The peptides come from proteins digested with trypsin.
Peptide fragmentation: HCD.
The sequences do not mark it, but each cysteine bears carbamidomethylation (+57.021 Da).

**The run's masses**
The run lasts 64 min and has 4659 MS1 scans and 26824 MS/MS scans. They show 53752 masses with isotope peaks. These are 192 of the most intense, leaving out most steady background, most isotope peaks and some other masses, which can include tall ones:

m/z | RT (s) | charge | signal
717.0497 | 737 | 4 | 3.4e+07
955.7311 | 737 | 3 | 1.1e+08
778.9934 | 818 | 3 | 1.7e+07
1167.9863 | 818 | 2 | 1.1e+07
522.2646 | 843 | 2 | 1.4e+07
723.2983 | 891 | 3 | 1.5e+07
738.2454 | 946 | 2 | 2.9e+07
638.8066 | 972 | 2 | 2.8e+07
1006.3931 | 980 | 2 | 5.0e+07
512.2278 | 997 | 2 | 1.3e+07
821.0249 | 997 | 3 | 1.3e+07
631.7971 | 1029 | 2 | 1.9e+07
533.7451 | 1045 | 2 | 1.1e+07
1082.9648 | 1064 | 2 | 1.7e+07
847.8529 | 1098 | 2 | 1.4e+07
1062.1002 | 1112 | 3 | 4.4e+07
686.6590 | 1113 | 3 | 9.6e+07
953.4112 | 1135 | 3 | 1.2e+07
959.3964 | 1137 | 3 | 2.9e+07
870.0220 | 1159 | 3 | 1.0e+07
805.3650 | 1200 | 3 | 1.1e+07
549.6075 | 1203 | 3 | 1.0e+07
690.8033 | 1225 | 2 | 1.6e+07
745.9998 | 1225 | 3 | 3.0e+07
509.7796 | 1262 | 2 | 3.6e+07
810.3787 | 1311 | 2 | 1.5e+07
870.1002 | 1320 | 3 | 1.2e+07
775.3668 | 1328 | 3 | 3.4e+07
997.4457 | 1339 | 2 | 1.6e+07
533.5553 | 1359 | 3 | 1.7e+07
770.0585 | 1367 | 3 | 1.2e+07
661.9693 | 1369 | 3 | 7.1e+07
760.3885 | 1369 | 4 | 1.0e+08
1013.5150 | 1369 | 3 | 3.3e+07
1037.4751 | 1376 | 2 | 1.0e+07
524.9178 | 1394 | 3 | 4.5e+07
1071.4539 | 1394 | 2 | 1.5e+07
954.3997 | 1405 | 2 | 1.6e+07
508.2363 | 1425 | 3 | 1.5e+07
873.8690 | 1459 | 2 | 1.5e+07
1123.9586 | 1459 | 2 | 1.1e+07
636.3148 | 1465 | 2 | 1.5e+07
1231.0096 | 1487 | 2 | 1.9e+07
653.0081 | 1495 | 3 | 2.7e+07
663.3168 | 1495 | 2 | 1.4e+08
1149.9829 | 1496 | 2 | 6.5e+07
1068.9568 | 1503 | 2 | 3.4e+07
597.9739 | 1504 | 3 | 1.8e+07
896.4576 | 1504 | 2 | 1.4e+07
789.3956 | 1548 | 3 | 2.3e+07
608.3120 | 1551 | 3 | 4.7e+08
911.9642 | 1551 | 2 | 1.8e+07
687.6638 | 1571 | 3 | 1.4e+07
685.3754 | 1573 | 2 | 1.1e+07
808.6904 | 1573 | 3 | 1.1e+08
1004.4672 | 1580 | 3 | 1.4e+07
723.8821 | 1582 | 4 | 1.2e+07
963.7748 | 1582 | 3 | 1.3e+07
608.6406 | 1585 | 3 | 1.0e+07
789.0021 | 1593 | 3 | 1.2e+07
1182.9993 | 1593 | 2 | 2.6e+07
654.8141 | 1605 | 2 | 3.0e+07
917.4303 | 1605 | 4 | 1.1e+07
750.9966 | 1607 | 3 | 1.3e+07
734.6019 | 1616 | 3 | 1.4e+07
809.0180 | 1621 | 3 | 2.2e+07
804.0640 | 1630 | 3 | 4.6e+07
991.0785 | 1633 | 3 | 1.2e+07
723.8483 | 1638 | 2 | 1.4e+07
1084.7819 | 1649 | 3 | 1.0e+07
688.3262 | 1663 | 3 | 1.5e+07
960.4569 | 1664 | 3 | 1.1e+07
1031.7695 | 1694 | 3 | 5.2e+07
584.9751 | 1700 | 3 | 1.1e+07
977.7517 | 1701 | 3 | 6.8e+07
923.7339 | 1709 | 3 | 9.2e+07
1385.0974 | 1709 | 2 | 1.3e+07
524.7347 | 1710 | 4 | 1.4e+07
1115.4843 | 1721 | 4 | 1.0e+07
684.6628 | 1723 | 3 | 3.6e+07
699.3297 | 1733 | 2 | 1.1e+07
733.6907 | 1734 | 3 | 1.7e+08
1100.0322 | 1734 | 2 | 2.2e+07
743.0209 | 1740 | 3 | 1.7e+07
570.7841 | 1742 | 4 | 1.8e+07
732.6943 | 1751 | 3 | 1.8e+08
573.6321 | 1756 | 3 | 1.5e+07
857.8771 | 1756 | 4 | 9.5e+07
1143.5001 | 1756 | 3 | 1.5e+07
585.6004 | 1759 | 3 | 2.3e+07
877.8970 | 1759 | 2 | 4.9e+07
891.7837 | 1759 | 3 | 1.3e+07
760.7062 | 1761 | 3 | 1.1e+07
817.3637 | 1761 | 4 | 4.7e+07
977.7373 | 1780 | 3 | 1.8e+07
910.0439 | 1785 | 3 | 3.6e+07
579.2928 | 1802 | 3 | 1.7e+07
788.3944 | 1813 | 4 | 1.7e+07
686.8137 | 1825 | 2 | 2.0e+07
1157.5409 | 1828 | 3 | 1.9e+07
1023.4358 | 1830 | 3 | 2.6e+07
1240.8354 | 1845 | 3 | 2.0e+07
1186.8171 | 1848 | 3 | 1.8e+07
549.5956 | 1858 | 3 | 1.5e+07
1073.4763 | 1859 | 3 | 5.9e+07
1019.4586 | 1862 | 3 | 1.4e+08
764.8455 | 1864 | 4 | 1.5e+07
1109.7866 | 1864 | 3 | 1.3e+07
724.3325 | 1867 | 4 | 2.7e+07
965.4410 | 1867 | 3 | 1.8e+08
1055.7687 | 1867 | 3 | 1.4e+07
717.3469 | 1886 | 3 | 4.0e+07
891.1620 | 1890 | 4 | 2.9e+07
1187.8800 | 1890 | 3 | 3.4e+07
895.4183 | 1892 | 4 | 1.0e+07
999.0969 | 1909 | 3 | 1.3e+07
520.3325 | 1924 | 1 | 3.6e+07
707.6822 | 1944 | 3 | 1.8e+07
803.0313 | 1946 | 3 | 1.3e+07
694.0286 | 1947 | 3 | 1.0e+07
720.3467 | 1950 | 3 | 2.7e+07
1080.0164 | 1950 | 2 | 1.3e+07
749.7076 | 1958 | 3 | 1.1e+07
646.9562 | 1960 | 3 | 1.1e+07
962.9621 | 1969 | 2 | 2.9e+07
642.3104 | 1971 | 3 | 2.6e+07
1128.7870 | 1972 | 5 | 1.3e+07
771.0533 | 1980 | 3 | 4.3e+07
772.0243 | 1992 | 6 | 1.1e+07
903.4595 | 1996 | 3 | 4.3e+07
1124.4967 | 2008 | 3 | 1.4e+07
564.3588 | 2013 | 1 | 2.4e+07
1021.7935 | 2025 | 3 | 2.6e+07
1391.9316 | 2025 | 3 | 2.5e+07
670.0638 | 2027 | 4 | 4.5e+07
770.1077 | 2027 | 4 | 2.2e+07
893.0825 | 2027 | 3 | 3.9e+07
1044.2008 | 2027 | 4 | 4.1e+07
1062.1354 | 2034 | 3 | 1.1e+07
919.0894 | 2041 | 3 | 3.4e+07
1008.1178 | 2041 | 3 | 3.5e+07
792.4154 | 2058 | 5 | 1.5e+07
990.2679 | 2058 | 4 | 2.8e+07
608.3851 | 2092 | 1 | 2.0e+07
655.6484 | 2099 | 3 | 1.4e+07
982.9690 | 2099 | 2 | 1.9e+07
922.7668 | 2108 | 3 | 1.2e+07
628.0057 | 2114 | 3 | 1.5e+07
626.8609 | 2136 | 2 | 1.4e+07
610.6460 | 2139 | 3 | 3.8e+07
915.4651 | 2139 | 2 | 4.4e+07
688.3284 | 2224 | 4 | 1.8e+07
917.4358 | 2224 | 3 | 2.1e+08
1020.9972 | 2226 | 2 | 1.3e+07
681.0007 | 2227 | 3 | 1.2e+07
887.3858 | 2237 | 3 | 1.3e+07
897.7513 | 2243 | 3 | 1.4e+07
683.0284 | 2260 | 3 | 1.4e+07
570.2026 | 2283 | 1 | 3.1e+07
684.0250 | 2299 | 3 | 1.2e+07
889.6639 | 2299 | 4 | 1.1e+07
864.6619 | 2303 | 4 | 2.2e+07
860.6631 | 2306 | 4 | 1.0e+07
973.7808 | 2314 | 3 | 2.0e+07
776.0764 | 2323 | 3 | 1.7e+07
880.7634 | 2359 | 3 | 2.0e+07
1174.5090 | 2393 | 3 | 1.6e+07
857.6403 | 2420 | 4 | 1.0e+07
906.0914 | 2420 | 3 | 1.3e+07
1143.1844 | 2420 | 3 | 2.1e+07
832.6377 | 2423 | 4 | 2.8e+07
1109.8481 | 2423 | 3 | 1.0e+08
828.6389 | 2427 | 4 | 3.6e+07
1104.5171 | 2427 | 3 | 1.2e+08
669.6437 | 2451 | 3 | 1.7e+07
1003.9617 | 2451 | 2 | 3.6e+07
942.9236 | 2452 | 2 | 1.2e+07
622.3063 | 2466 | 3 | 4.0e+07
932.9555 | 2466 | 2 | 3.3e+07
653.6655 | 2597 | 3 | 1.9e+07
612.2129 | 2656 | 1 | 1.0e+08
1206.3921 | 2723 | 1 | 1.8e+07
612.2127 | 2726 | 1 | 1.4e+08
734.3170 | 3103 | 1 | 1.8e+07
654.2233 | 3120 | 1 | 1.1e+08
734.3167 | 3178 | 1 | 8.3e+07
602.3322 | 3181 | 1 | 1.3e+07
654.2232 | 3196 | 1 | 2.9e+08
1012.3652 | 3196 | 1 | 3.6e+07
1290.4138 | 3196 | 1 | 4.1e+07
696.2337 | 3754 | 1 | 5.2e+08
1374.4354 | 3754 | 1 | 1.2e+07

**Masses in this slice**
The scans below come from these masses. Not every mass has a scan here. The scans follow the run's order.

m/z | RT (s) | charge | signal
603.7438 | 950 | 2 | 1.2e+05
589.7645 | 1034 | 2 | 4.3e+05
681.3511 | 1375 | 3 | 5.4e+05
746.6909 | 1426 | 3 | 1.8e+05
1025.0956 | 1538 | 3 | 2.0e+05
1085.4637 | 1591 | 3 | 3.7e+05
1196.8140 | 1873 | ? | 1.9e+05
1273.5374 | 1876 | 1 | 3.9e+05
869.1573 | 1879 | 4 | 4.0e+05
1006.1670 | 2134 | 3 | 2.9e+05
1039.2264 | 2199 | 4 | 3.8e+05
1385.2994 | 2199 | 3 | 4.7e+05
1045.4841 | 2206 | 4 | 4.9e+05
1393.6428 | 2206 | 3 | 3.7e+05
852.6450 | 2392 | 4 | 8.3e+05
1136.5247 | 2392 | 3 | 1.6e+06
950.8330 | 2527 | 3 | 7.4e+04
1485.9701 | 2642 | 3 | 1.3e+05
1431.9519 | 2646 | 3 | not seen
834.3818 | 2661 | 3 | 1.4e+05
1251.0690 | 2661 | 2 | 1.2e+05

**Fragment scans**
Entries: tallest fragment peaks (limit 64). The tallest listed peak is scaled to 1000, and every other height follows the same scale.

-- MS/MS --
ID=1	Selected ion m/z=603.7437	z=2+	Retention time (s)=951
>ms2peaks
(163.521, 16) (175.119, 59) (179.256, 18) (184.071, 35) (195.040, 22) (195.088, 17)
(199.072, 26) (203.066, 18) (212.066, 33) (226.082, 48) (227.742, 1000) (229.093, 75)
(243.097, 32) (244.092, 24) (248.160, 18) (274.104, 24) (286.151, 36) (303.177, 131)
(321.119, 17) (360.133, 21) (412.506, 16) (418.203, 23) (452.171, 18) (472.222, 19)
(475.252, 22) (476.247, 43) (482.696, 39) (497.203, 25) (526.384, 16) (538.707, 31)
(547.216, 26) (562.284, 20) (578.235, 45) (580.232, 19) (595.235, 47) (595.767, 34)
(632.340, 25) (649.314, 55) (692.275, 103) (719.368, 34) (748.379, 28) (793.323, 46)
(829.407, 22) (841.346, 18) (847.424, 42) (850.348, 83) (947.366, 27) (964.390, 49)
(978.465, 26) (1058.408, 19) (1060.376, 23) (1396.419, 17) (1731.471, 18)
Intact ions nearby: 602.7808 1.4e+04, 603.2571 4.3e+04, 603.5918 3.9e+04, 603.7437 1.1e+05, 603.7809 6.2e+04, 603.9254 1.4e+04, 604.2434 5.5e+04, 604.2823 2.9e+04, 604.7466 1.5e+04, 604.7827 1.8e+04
Possible sequences:
1. [+42.0106]-AENGTNCDQR: 0.99
Explained peaks: 303.177 -> y2, 692.275 -> y5, 850.348 -> y7, 175.119 -> y1, 964.390 -> y8, 595.235 -> prec-NH3 2+, 793.323 -> y6, 578.235 -> y4, 482.696 -> y8 2+, 286.151 -> y2-NH3, 243.097 -> b2, 538.707 -> y9-NH3 2+, 947.366 -> y8-NH3, 547.216 -> y9 2+, 497.203 -> b5-H2O, 418.203 -> y3
Further peaks fit a co-eluting peptide: NNMQSGVNNTK (2+), giving 229.093 -> b2, 248.160 -> y2, 360.133 -> b3, 476.247 -> y4, 719.368 -> y7, 847.424 -> y8, 978.465 -> y9

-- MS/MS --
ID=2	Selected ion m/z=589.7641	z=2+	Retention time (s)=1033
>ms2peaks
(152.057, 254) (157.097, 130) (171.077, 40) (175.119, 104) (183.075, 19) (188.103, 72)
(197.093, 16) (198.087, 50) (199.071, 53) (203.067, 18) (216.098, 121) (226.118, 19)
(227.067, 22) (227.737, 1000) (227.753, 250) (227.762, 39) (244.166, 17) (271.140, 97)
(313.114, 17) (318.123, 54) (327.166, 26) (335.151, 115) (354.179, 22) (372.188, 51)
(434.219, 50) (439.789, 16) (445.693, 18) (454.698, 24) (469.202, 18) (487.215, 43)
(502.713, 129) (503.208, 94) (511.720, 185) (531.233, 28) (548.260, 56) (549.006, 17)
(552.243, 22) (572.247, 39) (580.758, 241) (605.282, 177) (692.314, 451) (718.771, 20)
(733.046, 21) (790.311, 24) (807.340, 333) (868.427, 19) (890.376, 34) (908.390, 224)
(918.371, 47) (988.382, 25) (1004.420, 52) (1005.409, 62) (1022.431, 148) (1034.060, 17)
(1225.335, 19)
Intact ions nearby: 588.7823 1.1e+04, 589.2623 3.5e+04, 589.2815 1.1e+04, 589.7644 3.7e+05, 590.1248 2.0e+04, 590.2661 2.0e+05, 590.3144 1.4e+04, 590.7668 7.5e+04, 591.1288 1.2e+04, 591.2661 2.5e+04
Possible sequences:
1. GVNTDSGNVCR: 0.99
Explained peaks: 692.314 -> y6, 807.340 -> y7, 580.758 -> prec-H2O 2+, 908.390 -> y8, 511.720 -> y9 2+, 605.282 -> y5, 1022.431 -> y9, 157.097 -> b2, 502.713 -> y9-H2O 2+, 216.098 -> internal NT, 335.151 -> y2, 175.119 -> y1, 271.140 -> b3, 503.208 -> y9-NH3 2+, 188.103 -> internal NT-CO, 1005.409 -> y9-NH3, 548.260 -> y4, 318.123 -> y2-NH3, 372.188 -> b4, 198.087 -> internal NT-H2O, 434.219 -> y3, 487.215 -> b5, 890.376 -> y8-H2O, 531.233 -> y4-NH3, 454.698 -> y8 2+, 790.311 -> y7-NH3, 552.243 -> y10-H2O 2+, 354.179 -> b4-H2O, 469.202 -> b5-H2O, 203.067 -> internal DS, 445.693 -> y8-H2O 2+

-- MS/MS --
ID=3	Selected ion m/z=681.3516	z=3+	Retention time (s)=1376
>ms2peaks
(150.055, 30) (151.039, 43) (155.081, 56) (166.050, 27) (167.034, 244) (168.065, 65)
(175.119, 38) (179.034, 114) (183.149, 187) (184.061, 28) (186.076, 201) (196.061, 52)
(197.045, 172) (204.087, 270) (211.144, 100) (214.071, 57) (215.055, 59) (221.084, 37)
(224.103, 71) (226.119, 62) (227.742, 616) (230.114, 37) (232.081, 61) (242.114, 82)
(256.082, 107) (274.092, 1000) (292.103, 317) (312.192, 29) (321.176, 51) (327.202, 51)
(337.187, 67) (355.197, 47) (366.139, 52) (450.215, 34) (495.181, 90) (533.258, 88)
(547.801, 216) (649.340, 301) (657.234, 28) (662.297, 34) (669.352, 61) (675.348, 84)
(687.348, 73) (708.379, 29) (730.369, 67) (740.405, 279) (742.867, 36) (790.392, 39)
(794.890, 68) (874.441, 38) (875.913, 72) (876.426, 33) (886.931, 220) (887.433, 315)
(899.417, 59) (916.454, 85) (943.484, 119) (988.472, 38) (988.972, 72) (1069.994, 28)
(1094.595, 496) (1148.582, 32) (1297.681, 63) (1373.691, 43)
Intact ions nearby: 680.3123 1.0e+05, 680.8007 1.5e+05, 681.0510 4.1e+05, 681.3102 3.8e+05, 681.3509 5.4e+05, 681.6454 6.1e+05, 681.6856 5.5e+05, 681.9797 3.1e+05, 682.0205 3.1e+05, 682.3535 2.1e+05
Possible sequences:
1. PLTTQQPQSGTLKEPDSSK: 0.90
Explained peaks: 183.149 -> a2, 211.144 -> b2, 533.258 -> y5, 916.454 -> y17 2+, 675.348 -> prec-H2O 3+, 687.348 -> y13 2+, 669.352 -> b6, 321.176 -> y3, 1373.691 -> y13, 790.392 -> y7, 742.867 -> y14-NH3 2+, 662.297 -> y6, 1148.582 -> y11, 312.192 -> b3

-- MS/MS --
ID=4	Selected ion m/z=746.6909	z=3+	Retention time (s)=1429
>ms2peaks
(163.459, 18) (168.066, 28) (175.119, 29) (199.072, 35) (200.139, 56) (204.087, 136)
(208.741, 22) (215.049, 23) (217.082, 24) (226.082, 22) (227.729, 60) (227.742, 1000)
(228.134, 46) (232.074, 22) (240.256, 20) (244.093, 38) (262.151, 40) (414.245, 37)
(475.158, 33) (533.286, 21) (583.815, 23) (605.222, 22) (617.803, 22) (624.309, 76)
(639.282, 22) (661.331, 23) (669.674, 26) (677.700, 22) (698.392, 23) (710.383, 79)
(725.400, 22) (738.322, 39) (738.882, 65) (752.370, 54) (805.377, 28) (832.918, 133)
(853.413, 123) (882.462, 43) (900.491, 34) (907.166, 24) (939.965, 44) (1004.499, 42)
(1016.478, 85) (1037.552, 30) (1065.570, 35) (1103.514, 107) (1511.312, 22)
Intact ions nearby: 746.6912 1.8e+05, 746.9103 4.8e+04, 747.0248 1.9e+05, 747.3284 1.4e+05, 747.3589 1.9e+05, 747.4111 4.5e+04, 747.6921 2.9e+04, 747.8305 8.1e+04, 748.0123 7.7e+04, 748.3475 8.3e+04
Possible sequences:
1. ACQDVSTPQDVHTTQGVPAAR: 0.99
Explained peaks: 832.918 -> y16 2+, 738.882 -> y14 2+, 939.965 -> y18 2+, 882.462 -> y17 2+, 414.245 -> y4, 900.491 -> y9, 475.158 -> b4, 1037.552 -> y10, 175.119 -> y1, 698.392 -> y7, 617.803 -> y12-NH3 2+, 232.074 -> b2

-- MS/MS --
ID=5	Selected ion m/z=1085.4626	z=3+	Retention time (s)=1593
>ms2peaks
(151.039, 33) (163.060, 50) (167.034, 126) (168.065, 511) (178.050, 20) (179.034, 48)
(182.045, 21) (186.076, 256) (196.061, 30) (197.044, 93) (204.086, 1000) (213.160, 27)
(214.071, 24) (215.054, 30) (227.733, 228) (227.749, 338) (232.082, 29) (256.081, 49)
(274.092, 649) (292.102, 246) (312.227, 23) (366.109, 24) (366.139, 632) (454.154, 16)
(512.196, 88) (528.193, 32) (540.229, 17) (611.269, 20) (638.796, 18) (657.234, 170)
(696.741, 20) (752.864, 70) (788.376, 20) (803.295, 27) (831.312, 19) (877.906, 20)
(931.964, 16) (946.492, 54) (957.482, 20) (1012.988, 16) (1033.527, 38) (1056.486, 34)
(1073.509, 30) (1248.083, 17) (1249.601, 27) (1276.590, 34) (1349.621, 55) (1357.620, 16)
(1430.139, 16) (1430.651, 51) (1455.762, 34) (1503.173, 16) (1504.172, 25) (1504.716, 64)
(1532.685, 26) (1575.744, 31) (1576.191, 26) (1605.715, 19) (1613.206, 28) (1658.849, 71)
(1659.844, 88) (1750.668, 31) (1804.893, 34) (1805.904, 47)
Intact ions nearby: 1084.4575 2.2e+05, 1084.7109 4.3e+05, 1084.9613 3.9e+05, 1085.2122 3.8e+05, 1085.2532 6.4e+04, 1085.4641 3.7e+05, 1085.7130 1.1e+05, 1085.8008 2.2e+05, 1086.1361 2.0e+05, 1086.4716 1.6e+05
Possible sequences:
1. GEGGCPCESGAGGDTSTVAPSASESPAGSSSTLAR: 0.60
Explained peaks: 752.864 -> y16 2+, 1504.716 -> y16, 946.492 -> y10, 1033.527 -> y11, 1750.668 -> b19, 1575.744 -> y17, 1249.601 -> y13, 788.376 -> y17 2+, 931.964 -> y20 2+

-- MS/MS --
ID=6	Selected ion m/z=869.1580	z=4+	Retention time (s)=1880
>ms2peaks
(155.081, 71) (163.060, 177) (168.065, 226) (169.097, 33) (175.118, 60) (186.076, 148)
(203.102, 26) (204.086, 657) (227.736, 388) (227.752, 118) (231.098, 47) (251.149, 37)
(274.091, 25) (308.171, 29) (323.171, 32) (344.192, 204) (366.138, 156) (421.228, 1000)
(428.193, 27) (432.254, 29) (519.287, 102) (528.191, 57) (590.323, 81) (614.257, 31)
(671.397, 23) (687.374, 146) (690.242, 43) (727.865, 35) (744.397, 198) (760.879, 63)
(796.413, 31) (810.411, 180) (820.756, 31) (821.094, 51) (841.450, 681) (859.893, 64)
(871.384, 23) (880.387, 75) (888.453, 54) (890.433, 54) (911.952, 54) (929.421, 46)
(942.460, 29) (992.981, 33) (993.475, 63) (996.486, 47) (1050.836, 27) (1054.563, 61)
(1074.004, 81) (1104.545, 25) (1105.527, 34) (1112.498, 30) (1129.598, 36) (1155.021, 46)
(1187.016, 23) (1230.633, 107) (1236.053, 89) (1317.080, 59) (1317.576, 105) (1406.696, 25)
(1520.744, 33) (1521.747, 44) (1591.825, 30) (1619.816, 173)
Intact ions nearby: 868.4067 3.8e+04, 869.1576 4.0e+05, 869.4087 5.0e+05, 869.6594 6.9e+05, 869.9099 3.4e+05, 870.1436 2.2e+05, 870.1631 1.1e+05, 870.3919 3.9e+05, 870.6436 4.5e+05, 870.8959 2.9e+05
Possible sequences:
1. LHGLHLSN[+1216.4229]MTVGGVPGPASSVAR: 0.90
Explained peaks: 421.228 -> y9 2+, 841.450 -> y9, 204.086 -> ox HexNAc, 168.065 -> ox HexNAc-2H2O, 344.192 -> y7 2+, 744.397 -> y8, 366.138 -> ox HexHexNAc, 186.076 -> ox HexNAc-H2O, 687.374 -> y7, 1230.633 -> Y1 2+, 519.287 -> y5, 590.323 -> y6, 155.081 -> internal PG, 1054.563 -> y12, 175.118 -> y1, 528.191 -> ox Hex2HexNAc, 888.453 -> Y2 3+, 821.094 -> Y1 3+ 13C, 996.486 -> Y4 3+, 251.149 -> b2, 169.097 -> internal PA, 323.171 -> internal PGPA, 820.756 -> Y1 3+, 942.460 -> Y3 3+, 308.171 -> b3, 432.254 -> y4, 671.397 -> b6

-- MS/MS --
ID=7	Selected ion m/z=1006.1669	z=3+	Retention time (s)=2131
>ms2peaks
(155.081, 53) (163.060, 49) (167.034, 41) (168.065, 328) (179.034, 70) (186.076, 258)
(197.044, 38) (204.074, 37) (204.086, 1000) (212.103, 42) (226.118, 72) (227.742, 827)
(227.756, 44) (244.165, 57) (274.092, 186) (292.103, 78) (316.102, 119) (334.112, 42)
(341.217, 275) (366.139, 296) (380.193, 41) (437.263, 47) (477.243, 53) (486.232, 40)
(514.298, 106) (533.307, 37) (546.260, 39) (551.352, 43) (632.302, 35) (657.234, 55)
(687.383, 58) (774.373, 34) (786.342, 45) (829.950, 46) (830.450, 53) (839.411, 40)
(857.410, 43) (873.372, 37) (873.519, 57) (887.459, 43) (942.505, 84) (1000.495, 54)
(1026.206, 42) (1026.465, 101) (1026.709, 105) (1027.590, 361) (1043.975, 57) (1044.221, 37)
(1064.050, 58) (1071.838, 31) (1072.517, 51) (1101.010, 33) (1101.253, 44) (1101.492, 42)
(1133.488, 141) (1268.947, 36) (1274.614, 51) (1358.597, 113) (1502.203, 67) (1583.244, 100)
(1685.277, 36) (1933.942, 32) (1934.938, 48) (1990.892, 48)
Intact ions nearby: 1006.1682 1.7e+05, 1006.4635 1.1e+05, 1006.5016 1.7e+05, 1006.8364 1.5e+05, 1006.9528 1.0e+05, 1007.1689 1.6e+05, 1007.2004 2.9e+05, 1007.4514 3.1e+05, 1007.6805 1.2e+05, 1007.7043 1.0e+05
Possible sequences:
1. GPQPNYESPYPGAPTFGTQPGPPQPLPPK: 0.90
Explained peaks: 1027.590 -> y10, 341.217 -> y3, 1133.488 -> b10, 1358.597 -> b13, 514.298 -> y10 2+, 942.505 -> y19 2+, 226.118 -> internal PGA, 1064.050 -> y21-NH3 2+, 244.165 -> y2, 873.519 -> y8, 1000.495 -> prec-NH3 3+, 830.450 -> y16 2+ 13C, 155.081 -> b2, 477.243 -> internal PGPPQ, 437.263 -> y8 2+, 829.950 -> y16 2+, 786.342 -> b7, 551.352 -> y5, 380.193 -> b4, 486.232 -> internal PYPGA, 873.372 -> b8, 533.307 -> internal PPQPL, 632.302 -> internal PTFGTQ

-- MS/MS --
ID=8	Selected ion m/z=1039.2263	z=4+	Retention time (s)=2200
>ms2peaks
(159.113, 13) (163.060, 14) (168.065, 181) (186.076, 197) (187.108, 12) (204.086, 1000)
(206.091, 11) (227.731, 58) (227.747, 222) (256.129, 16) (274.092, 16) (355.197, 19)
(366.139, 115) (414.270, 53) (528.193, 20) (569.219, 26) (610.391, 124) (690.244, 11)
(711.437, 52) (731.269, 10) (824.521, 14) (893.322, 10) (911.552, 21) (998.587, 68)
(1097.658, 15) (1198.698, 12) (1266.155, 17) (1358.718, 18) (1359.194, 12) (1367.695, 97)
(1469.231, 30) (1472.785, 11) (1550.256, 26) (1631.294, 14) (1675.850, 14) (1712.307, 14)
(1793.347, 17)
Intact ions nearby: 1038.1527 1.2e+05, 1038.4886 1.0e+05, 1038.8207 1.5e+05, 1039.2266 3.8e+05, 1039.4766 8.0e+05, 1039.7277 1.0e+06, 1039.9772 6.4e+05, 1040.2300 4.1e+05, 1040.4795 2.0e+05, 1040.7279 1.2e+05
Possible sequences:
1. SVSVAAGDSATLN[+1622.5816]CTVSSLTPVGPIK: 0.90
Explained peaks: 204.086 -> ox HexNAc, 186.076 -> ox HexNAc-H2O, 168.065 -> ox HexNAc-2H2O, 610.391 -> y6, 366.139 -> ox HexHexNAc, 1367.695 -> Y1 2+, 998.587 -> y10, 414.270 -> y4, 711.437 -> y7, 1469.231 -> Y2 2+, 1550.256 -> Y3 2+, 911.552 -> y9, 528.193 -> ox Hex2HexNAc, 355.197 -> b4-H2O, 1358.718 -> y13, 1266.155 -> Y0 2+, 256.129 -> b3-H2O, 1097.658 -> y11, 1631.294 -> Y4 2+, 1712.307 -> Y5 2+, 824.521 -> y8, 159.113 -> a2, 1198.698 -> y12, 187.108 -> b2, 1472.785 -> y14

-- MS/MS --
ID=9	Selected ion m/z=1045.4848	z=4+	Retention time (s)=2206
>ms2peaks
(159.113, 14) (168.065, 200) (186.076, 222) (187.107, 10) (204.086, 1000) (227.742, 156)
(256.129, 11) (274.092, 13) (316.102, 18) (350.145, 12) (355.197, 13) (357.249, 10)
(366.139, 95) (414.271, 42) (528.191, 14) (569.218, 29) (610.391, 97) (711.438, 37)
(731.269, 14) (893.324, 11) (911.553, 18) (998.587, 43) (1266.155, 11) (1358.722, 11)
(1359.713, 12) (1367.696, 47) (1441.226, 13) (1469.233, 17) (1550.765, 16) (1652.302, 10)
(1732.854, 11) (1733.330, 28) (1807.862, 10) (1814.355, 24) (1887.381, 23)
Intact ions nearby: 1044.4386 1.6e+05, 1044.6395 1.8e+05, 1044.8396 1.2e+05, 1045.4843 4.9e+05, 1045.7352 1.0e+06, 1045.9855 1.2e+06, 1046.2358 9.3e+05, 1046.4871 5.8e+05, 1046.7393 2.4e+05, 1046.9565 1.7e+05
Possible sequences:
1. SVSVAAGDSATLNCTVSSLTPVGPIK, glycosylated (about 1648 Da of glycan, composition uncertain): 0.90
Explained peaks: 204.086 -> ox HexNAc, 186.076 -> ox HexNAc-H2O, 168.065 -> ox HexNAc-2H2O, 610.391 -> y6, 366.139 -> ox HexHexNAc, 1367.696 -> Y1 2+, 998.587 -> y10, 414.271 -> y4, 711.438 -> y7, 911.553 -> y9, 1469.233 -> Y2 2+, 528.191 -> ox Hex2HexNAc, 159.113 -> a2, 355.197 -> b4-H2O, 1266.155 -> Y0 2+, 256.129 -> b3-H2O, 1358.722 -> y13, 187.107 -> b2, 357.249 -> y3

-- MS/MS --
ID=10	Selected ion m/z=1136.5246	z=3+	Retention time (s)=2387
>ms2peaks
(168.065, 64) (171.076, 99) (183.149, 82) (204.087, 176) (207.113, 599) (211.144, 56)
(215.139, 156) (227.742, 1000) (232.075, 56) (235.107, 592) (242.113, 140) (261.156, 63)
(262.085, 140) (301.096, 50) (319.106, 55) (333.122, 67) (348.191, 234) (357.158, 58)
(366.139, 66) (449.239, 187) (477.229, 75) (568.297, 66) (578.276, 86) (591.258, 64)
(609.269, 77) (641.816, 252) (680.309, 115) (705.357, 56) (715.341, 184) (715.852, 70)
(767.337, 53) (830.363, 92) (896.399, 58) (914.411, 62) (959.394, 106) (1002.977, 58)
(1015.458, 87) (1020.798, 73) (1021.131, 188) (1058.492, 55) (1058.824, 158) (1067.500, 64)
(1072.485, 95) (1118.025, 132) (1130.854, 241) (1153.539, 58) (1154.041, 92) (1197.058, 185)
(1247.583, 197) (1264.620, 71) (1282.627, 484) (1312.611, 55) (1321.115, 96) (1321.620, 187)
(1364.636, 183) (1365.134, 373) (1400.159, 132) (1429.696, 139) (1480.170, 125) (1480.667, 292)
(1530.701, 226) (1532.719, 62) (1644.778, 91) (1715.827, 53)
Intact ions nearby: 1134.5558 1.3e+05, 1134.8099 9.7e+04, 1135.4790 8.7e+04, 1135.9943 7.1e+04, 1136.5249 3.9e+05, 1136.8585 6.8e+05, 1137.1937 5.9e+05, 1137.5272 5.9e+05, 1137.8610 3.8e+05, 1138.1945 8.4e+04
Possible sequences:
1. AYITCASFTSATESTTANTFPLLEDHTSENK: 0.99
Explained peaks: 207.113 -> a2, 235.107 -> b2, 1282.627 -> y11, 1365.134 -> y25 2+ 13C, 1480.667 -> y27 2+ 13C, 641.816 -> y11 2+, 1130.854 -> prec-NH3 3+, 348.191 -> b3, 1530.701 -> y28 2+, 1247.583 -> y23 2+, 1021.131 -> y28 3+ 13C, 449.239 -> b4, 1321.620 -> y24 2+ 13C, 1197.058 -> y22 2+, 715.341 -> y6, 1364.636 -> y25 2+, 215.139 -> internal IT, 262.085 -> internal TC, 1429.696 -> y12, 1118.025 -> y20 2+, 1400.159 -> y26 2+, 1480.170 -> y27 2+, 680.309 -> b6, 959.394 -> y8, 1321.115 -> y24 2+, 1072.485 -> y9, 1154.041 -> y21 2+ 13C, 830.363 -> y7, 1644.778 -> y14, 1015.458 -> b9, 578.276 -> y5, 183.149 -> internal PL-CO, 609.269 -> b5, 477.229 -> y4, 1020.798 -> y28 3+, 1264.620 -> y11-H2O, 333.122 -> internal TCA, 568.297 -> internal PLLED, 1067.500 -> y19 2+, 591.258 -> b5-H2O, 261.156 -> y2, 914.411 -> b8, 896.399 -> b8-H2O, 1002.977 -> y18 2+, 1153.539 -> y21 2+, 232.075 -> internal CA, 705.357 -> internal PLLEDH, 211.144 -> internal PL, 1312.611 -> y24-NH3 2+, 1058.492 -> y19-H2O 2+, 319.106 -> internal CAS, 767.337 -> b7, 1715.827 -> y15, 301.096 -> internal CAS-H2O

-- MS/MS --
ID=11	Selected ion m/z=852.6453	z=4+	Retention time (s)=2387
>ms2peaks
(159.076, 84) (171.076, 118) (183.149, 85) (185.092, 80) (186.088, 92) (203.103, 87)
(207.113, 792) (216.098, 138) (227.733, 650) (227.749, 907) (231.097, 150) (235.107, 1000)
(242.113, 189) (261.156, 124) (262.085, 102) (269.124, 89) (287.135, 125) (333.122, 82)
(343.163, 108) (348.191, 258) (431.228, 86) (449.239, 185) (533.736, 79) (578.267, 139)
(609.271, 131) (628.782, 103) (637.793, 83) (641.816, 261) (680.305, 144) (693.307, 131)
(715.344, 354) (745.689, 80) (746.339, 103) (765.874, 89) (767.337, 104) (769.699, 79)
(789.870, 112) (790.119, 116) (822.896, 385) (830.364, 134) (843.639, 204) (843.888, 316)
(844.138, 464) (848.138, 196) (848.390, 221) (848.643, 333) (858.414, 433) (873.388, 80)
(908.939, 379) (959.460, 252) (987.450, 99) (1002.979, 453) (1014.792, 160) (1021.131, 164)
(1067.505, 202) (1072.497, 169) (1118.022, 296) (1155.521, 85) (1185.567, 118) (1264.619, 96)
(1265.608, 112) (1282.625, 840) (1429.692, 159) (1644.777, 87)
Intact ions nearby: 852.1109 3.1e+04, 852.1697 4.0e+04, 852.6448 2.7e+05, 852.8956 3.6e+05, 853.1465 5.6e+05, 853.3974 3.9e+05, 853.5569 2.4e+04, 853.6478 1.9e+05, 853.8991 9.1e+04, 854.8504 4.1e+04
The same neutral mass as scan 10, at another charge and at about the same time. Recurring here: scan 10's y9, y11, y11 2+, y12, y14, y18 2+, y19 2+ and y20 2+.
Possible sequences:
1. AYITCASFTSATESTTANTFPLLEDHTSENK: 0.99
Explained peaks: 235.107 -> b2, 1282.625 -> y11, 207.113 -> a2, 1002.979 -> y18 2+, 858.414 -> y15 2+, 822.896 -> y14 2+, 908.939 -> y16 2+, 848.643 -> prec-NH3 4+ 13C, 1118.022 -> y20 2+, 641.816 -> y11 2+, 348.191 -> b3, 959.460 -> y17 2+, 848.390 -> prec-NH3 4+, 1067.505 -> y19 2+, 848.138 -> prec-H2O 4+, 449.239 -> b4, 1072.497 -> y9, 1429.692 -> y12, 231.097 -> internal TE, 680.305 -> b6, 216.098 -> internal NT, 830.364 -> y7, 609.271 -> b5, 287.135 -> internal TAN, 261.156 -> y2, 1185.567 -> y10, 1265.608 -> y11-NH3, 767.337 -> b7, 262.085 -> internal TC, 1264.619 -> y11-H2O, 186.088 -> internal AN, 269.124 -> internal TAN-H2O, 765.874 -> y13 2+, 203.103 -> internal TT, 1644.777 -> y14, 431.228 -> b4-H2O, 1155.521 -> b11-H2O, 159.076 -> internal AS, 333.122 -> internal TCA, 185.092 -> internal TT-H2O, 745.689 -> y20 3+

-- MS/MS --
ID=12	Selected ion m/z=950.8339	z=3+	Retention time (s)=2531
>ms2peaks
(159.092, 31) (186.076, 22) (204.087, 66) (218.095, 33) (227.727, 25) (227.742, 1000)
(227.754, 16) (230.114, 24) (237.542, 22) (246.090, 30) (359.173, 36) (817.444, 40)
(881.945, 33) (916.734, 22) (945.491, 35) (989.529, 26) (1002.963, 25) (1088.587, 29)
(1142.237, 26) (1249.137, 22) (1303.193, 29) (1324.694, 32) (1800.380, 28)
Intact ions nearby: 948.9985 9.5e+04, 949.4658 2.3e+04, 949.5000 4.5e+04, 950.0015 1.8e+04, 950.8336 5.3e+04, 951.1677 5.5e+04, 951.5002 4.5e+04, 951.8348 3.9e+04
Possible sequences:
1. NMLFSGTNIAAGKAMGVVVATGVNTEIGK: 0.60
Explained peaks: 817.444 -> y8, 359.173 -> b3, 881.945 -> b18 2+, 218.095 -> a2, 246.090 -> b2, 1303.193 -> y27 2+, 1088.587 -> y11, 989.529 -> y10

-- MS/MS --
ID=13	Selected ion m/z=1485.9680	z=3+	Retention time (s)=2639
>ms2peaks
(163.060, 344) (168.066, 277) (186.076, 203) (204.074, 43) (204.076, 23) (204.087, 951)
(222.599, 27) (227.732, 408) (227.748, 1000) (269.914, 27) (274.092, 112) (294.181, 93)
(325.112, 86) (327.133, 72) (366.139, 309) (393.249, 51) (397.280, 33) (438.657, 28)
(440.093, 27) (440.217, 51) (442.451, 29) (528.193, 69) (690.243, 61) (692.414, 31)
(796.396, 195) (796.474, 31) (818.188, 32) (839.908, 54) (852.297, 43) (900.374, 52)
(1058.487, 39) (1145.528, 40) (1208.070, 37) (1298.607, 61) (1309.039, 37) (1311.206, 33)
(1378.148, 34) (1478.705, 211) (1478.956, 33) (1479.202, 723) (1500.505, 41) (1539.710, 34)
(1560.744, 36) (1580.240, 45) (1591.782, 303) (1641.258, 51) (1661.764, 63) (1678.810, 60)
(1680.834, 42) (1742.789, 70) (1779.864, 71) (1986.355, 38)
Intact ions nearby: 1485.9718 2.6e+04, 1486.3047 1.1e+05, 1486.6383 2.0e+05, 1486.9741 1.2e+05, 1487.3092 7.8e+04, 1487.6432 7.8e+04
Possible sequences:
1. YYIYN[+1702.5813]GSLTSPPCTDTVEWIVFK: 0.90
Explained peaks: 204.087 -> ox HexNAc, 1479.202 -> Y1 2+ 13C, 366.139 -> ox HexHexNAc, 1591.782 -> y13, 168.066 -> ox HexNAc-2H2O, 1478.705 -> Y1 2+, 186.076 -> ox HexNAc-H2O, 796.396 -> y13 2+, 294.181 -> y2, 327.133 -> b2, 1779.864 -> y15, 528.193 -> ox Hex2HexNAc, 1678.810 -> y14, 839.908 -> y14 2+, 440.217 -> b3, 393.249 -> y3, 1580.240 -> Y2 2+, 1058.487 -> b9-NH3, 692.414 -> y5

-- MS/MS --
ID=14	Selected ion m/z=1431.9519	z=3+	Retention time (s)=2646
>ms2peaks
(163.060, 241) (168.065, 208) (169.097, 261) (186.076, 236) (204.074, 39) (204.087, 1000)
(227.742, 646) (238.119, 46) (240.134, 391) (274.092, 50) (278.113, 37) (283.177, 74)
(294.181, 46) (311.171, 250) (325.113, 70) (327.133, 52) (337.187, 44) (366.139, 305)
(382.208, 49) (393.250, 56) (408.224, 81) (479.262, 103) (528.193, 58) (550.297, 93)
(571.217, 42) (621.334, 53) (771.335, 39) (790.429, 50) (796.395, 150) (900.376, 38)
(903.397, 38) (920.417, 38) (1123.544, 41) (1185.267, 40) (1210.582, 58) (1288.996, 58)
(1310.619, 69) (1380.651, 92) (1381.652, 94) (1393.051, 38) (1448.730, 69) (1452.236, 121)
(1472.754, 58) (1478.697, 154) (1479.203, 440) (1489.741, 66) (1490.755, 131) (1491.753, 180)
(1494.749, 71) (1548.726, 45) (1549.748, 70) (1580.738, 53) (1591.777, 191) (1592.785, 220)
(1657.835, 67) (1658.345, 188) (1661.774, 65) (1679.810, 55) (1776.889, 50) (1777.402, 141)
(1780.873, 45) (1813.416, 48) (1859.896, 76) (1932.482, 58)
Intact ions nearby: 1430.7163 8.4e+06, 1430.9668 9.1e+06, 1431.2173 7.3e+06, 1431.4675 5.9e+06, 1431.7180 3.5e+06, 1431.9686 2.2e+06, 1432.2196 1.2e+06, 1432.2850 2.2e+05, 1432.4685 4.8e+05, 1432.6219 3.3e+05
Possible sequences: unassigned

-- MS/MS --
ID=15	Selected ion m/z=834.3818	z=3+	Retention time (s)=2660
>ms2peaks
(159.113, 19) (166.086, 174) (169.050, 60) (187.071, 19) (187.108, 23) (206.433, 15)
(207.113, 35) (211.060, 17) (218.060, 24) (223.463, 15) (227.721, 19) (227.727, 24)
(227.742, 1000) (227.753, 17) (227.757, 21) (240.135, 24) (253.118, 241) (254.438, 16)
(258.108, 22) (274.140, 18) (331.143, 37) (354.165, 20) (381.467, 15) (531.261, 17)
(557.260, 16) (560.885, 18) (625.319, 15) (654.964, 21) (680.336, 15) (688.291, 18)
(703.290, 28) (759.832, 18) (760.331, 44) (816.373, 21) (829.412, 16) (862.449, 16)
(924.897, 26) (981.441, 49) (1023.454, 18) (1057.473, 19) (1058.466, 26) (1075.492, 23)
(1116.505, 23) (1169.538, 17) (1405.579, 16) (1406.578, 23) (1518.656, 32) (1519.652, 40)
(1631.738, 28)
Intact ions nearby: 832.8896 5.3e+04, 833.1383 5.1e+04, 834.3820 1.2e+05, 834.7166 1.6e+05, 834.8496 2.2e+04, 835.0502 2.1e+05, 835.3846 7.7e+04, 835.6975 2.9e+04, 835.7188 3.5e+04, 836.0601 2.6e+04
Possible sequences:
1. ADQELMTYSHDNIICGITSVSF: 0.99
Explained peaks: 253.118 -> y2, 166.086 -> y1, 981.441 -> b17 2+, 1519.652 -> b13 13C, 331.143 -> internal ICG, 1518.656 -> b13, 703.290 -> b12 2+, 1631.738 -> b14, 924.897 -> b16 2+, 1406.578 -> b12 13C, 1116.505 -> b20-NH3 2+, 816.373 -> b14 2+, 187.071 -> b2, 759.832 -> b13 2+, 1023.454 -> b18-NH3 2+, 274.140 -> internal SVS, 688.291 -> b6, 557.260 -> b5, 1405.579 -> b12

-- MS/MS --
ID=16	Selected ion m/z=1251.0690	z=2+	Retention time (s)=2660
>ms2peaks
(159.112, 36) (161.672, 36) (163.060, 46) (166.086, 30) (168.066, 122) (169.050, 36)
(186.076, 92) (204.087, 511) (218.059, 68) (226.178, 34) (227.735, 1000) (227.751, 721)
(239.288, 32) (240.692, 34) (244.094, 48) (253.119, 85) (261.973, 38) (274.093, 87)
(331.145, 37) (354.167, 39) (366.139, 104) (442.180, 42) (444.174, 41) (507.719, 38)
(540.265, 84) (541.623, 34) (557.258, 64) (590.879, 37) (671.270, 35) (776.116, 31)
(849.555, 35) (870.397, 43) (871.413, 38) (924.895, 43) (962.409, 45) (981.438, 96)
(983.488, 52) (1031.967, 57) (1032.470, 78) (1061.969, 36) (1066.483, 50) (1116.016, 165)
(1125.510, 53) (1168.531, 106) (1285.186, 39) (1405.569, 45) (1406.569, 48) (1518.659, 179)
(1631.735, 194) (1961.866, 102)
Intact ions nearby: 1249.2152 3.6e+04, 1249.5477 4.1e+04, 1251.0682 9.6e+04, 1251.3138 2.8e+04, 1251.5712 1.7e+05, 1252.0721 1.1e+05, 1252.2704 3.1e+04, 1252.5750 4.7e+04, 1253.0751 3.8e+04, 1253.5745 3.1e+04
The same neutral mass as scan 15, in a different charge state and at about the same time. Shared peaks include that scan's b5, b12, b13, b14, b16 2+, b17 2+, y1 and y2.
Possible sequences:
1. ADQELMTYSHDNIICGITSVSF: 0.90
Explained peaks: 1631.735 -> b14, 1518.659 -> b13, 1116.016 -> b20-H2O 2+, 1168.531 -> b21 2+, 1961.866 -> b17, 981.438 -> b17 2+, 253.119 -> y2, 540.265 -> y5, 1032.470 -> b18 2+ 13C, 557.258 -> b5, 1031.967 -> b18 2+, 983.488 -> y9, 1066.483 -> b19-H2O 2+, 1406.569 -> b12 13C, 1405.569 -> b12, 924.895 -> b16 2+, 870.397 -> y8, 444.174 -> b4, 331.145 -> internal ICG, 671.270 -> b6-NH3, 166.086 -> y1

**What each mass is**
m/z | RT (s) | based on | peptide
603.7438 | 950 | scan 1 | [+42.0106]-AENGTNCDQR
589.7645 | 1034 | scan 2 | GVNTDSGNVCR
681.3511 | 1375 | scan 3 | PLTTQQPQSGTLKEPDSSK
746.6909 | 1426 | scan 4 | ACQDVSTPQDVHTTQGVPAAR
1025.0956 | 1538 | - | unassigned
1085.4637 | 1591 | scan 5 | GEGGCPCESGAGGDTSTVAPSASESPAGSSSTLAR (uncertain)
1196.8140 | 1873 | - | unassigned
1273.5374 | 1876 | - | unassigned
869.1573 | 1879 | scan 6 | LHGLHLSN[+1216.4229]MTVGGVPGPASSVAR
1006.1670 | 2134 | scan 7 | GPQPNYESPYPGAPTFGTQPGPPQPLPPK
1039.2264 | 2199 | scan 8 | SVSVAAGDSATLN[+1622.5816]CTVSSLTPVGPIK
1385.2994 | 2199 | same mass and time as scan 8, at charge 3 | SVSVAAGDSATLN[+1622.5816]CTVSSLTPVGPIK
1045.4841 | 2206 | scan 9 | SVSVAAGDSATLNCTVSSLTPVGPIK with an N-glycan of about 1648 Da, composition not settled
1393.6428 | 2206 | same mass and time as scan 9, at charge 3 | SVSVAAGDSATLNCTVSSLTPVGPIK with an N-glycan of about 1648 Da, composition not settled
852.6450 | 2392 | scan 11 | AYITCASFTSATESTTANTFPLLEDHTSENK
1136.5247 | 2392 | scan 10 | AYITCASFTSATESTTANTFPLLEDHTSENK
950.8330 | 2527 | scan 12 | NMLFSGTNIAAGKAMGVVVATGVNTEIGK (uncertain)
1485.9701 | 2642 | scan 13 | YYIYN[+1702.5813]GSLTSPPCTDTVEWIVFK
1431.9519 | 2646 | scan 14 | unassigned
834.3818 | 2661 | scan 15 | ADQELMTYSHDNIICGITSVSF
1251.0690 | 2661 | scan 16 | ADQELMTYSHDNIICGITSVSF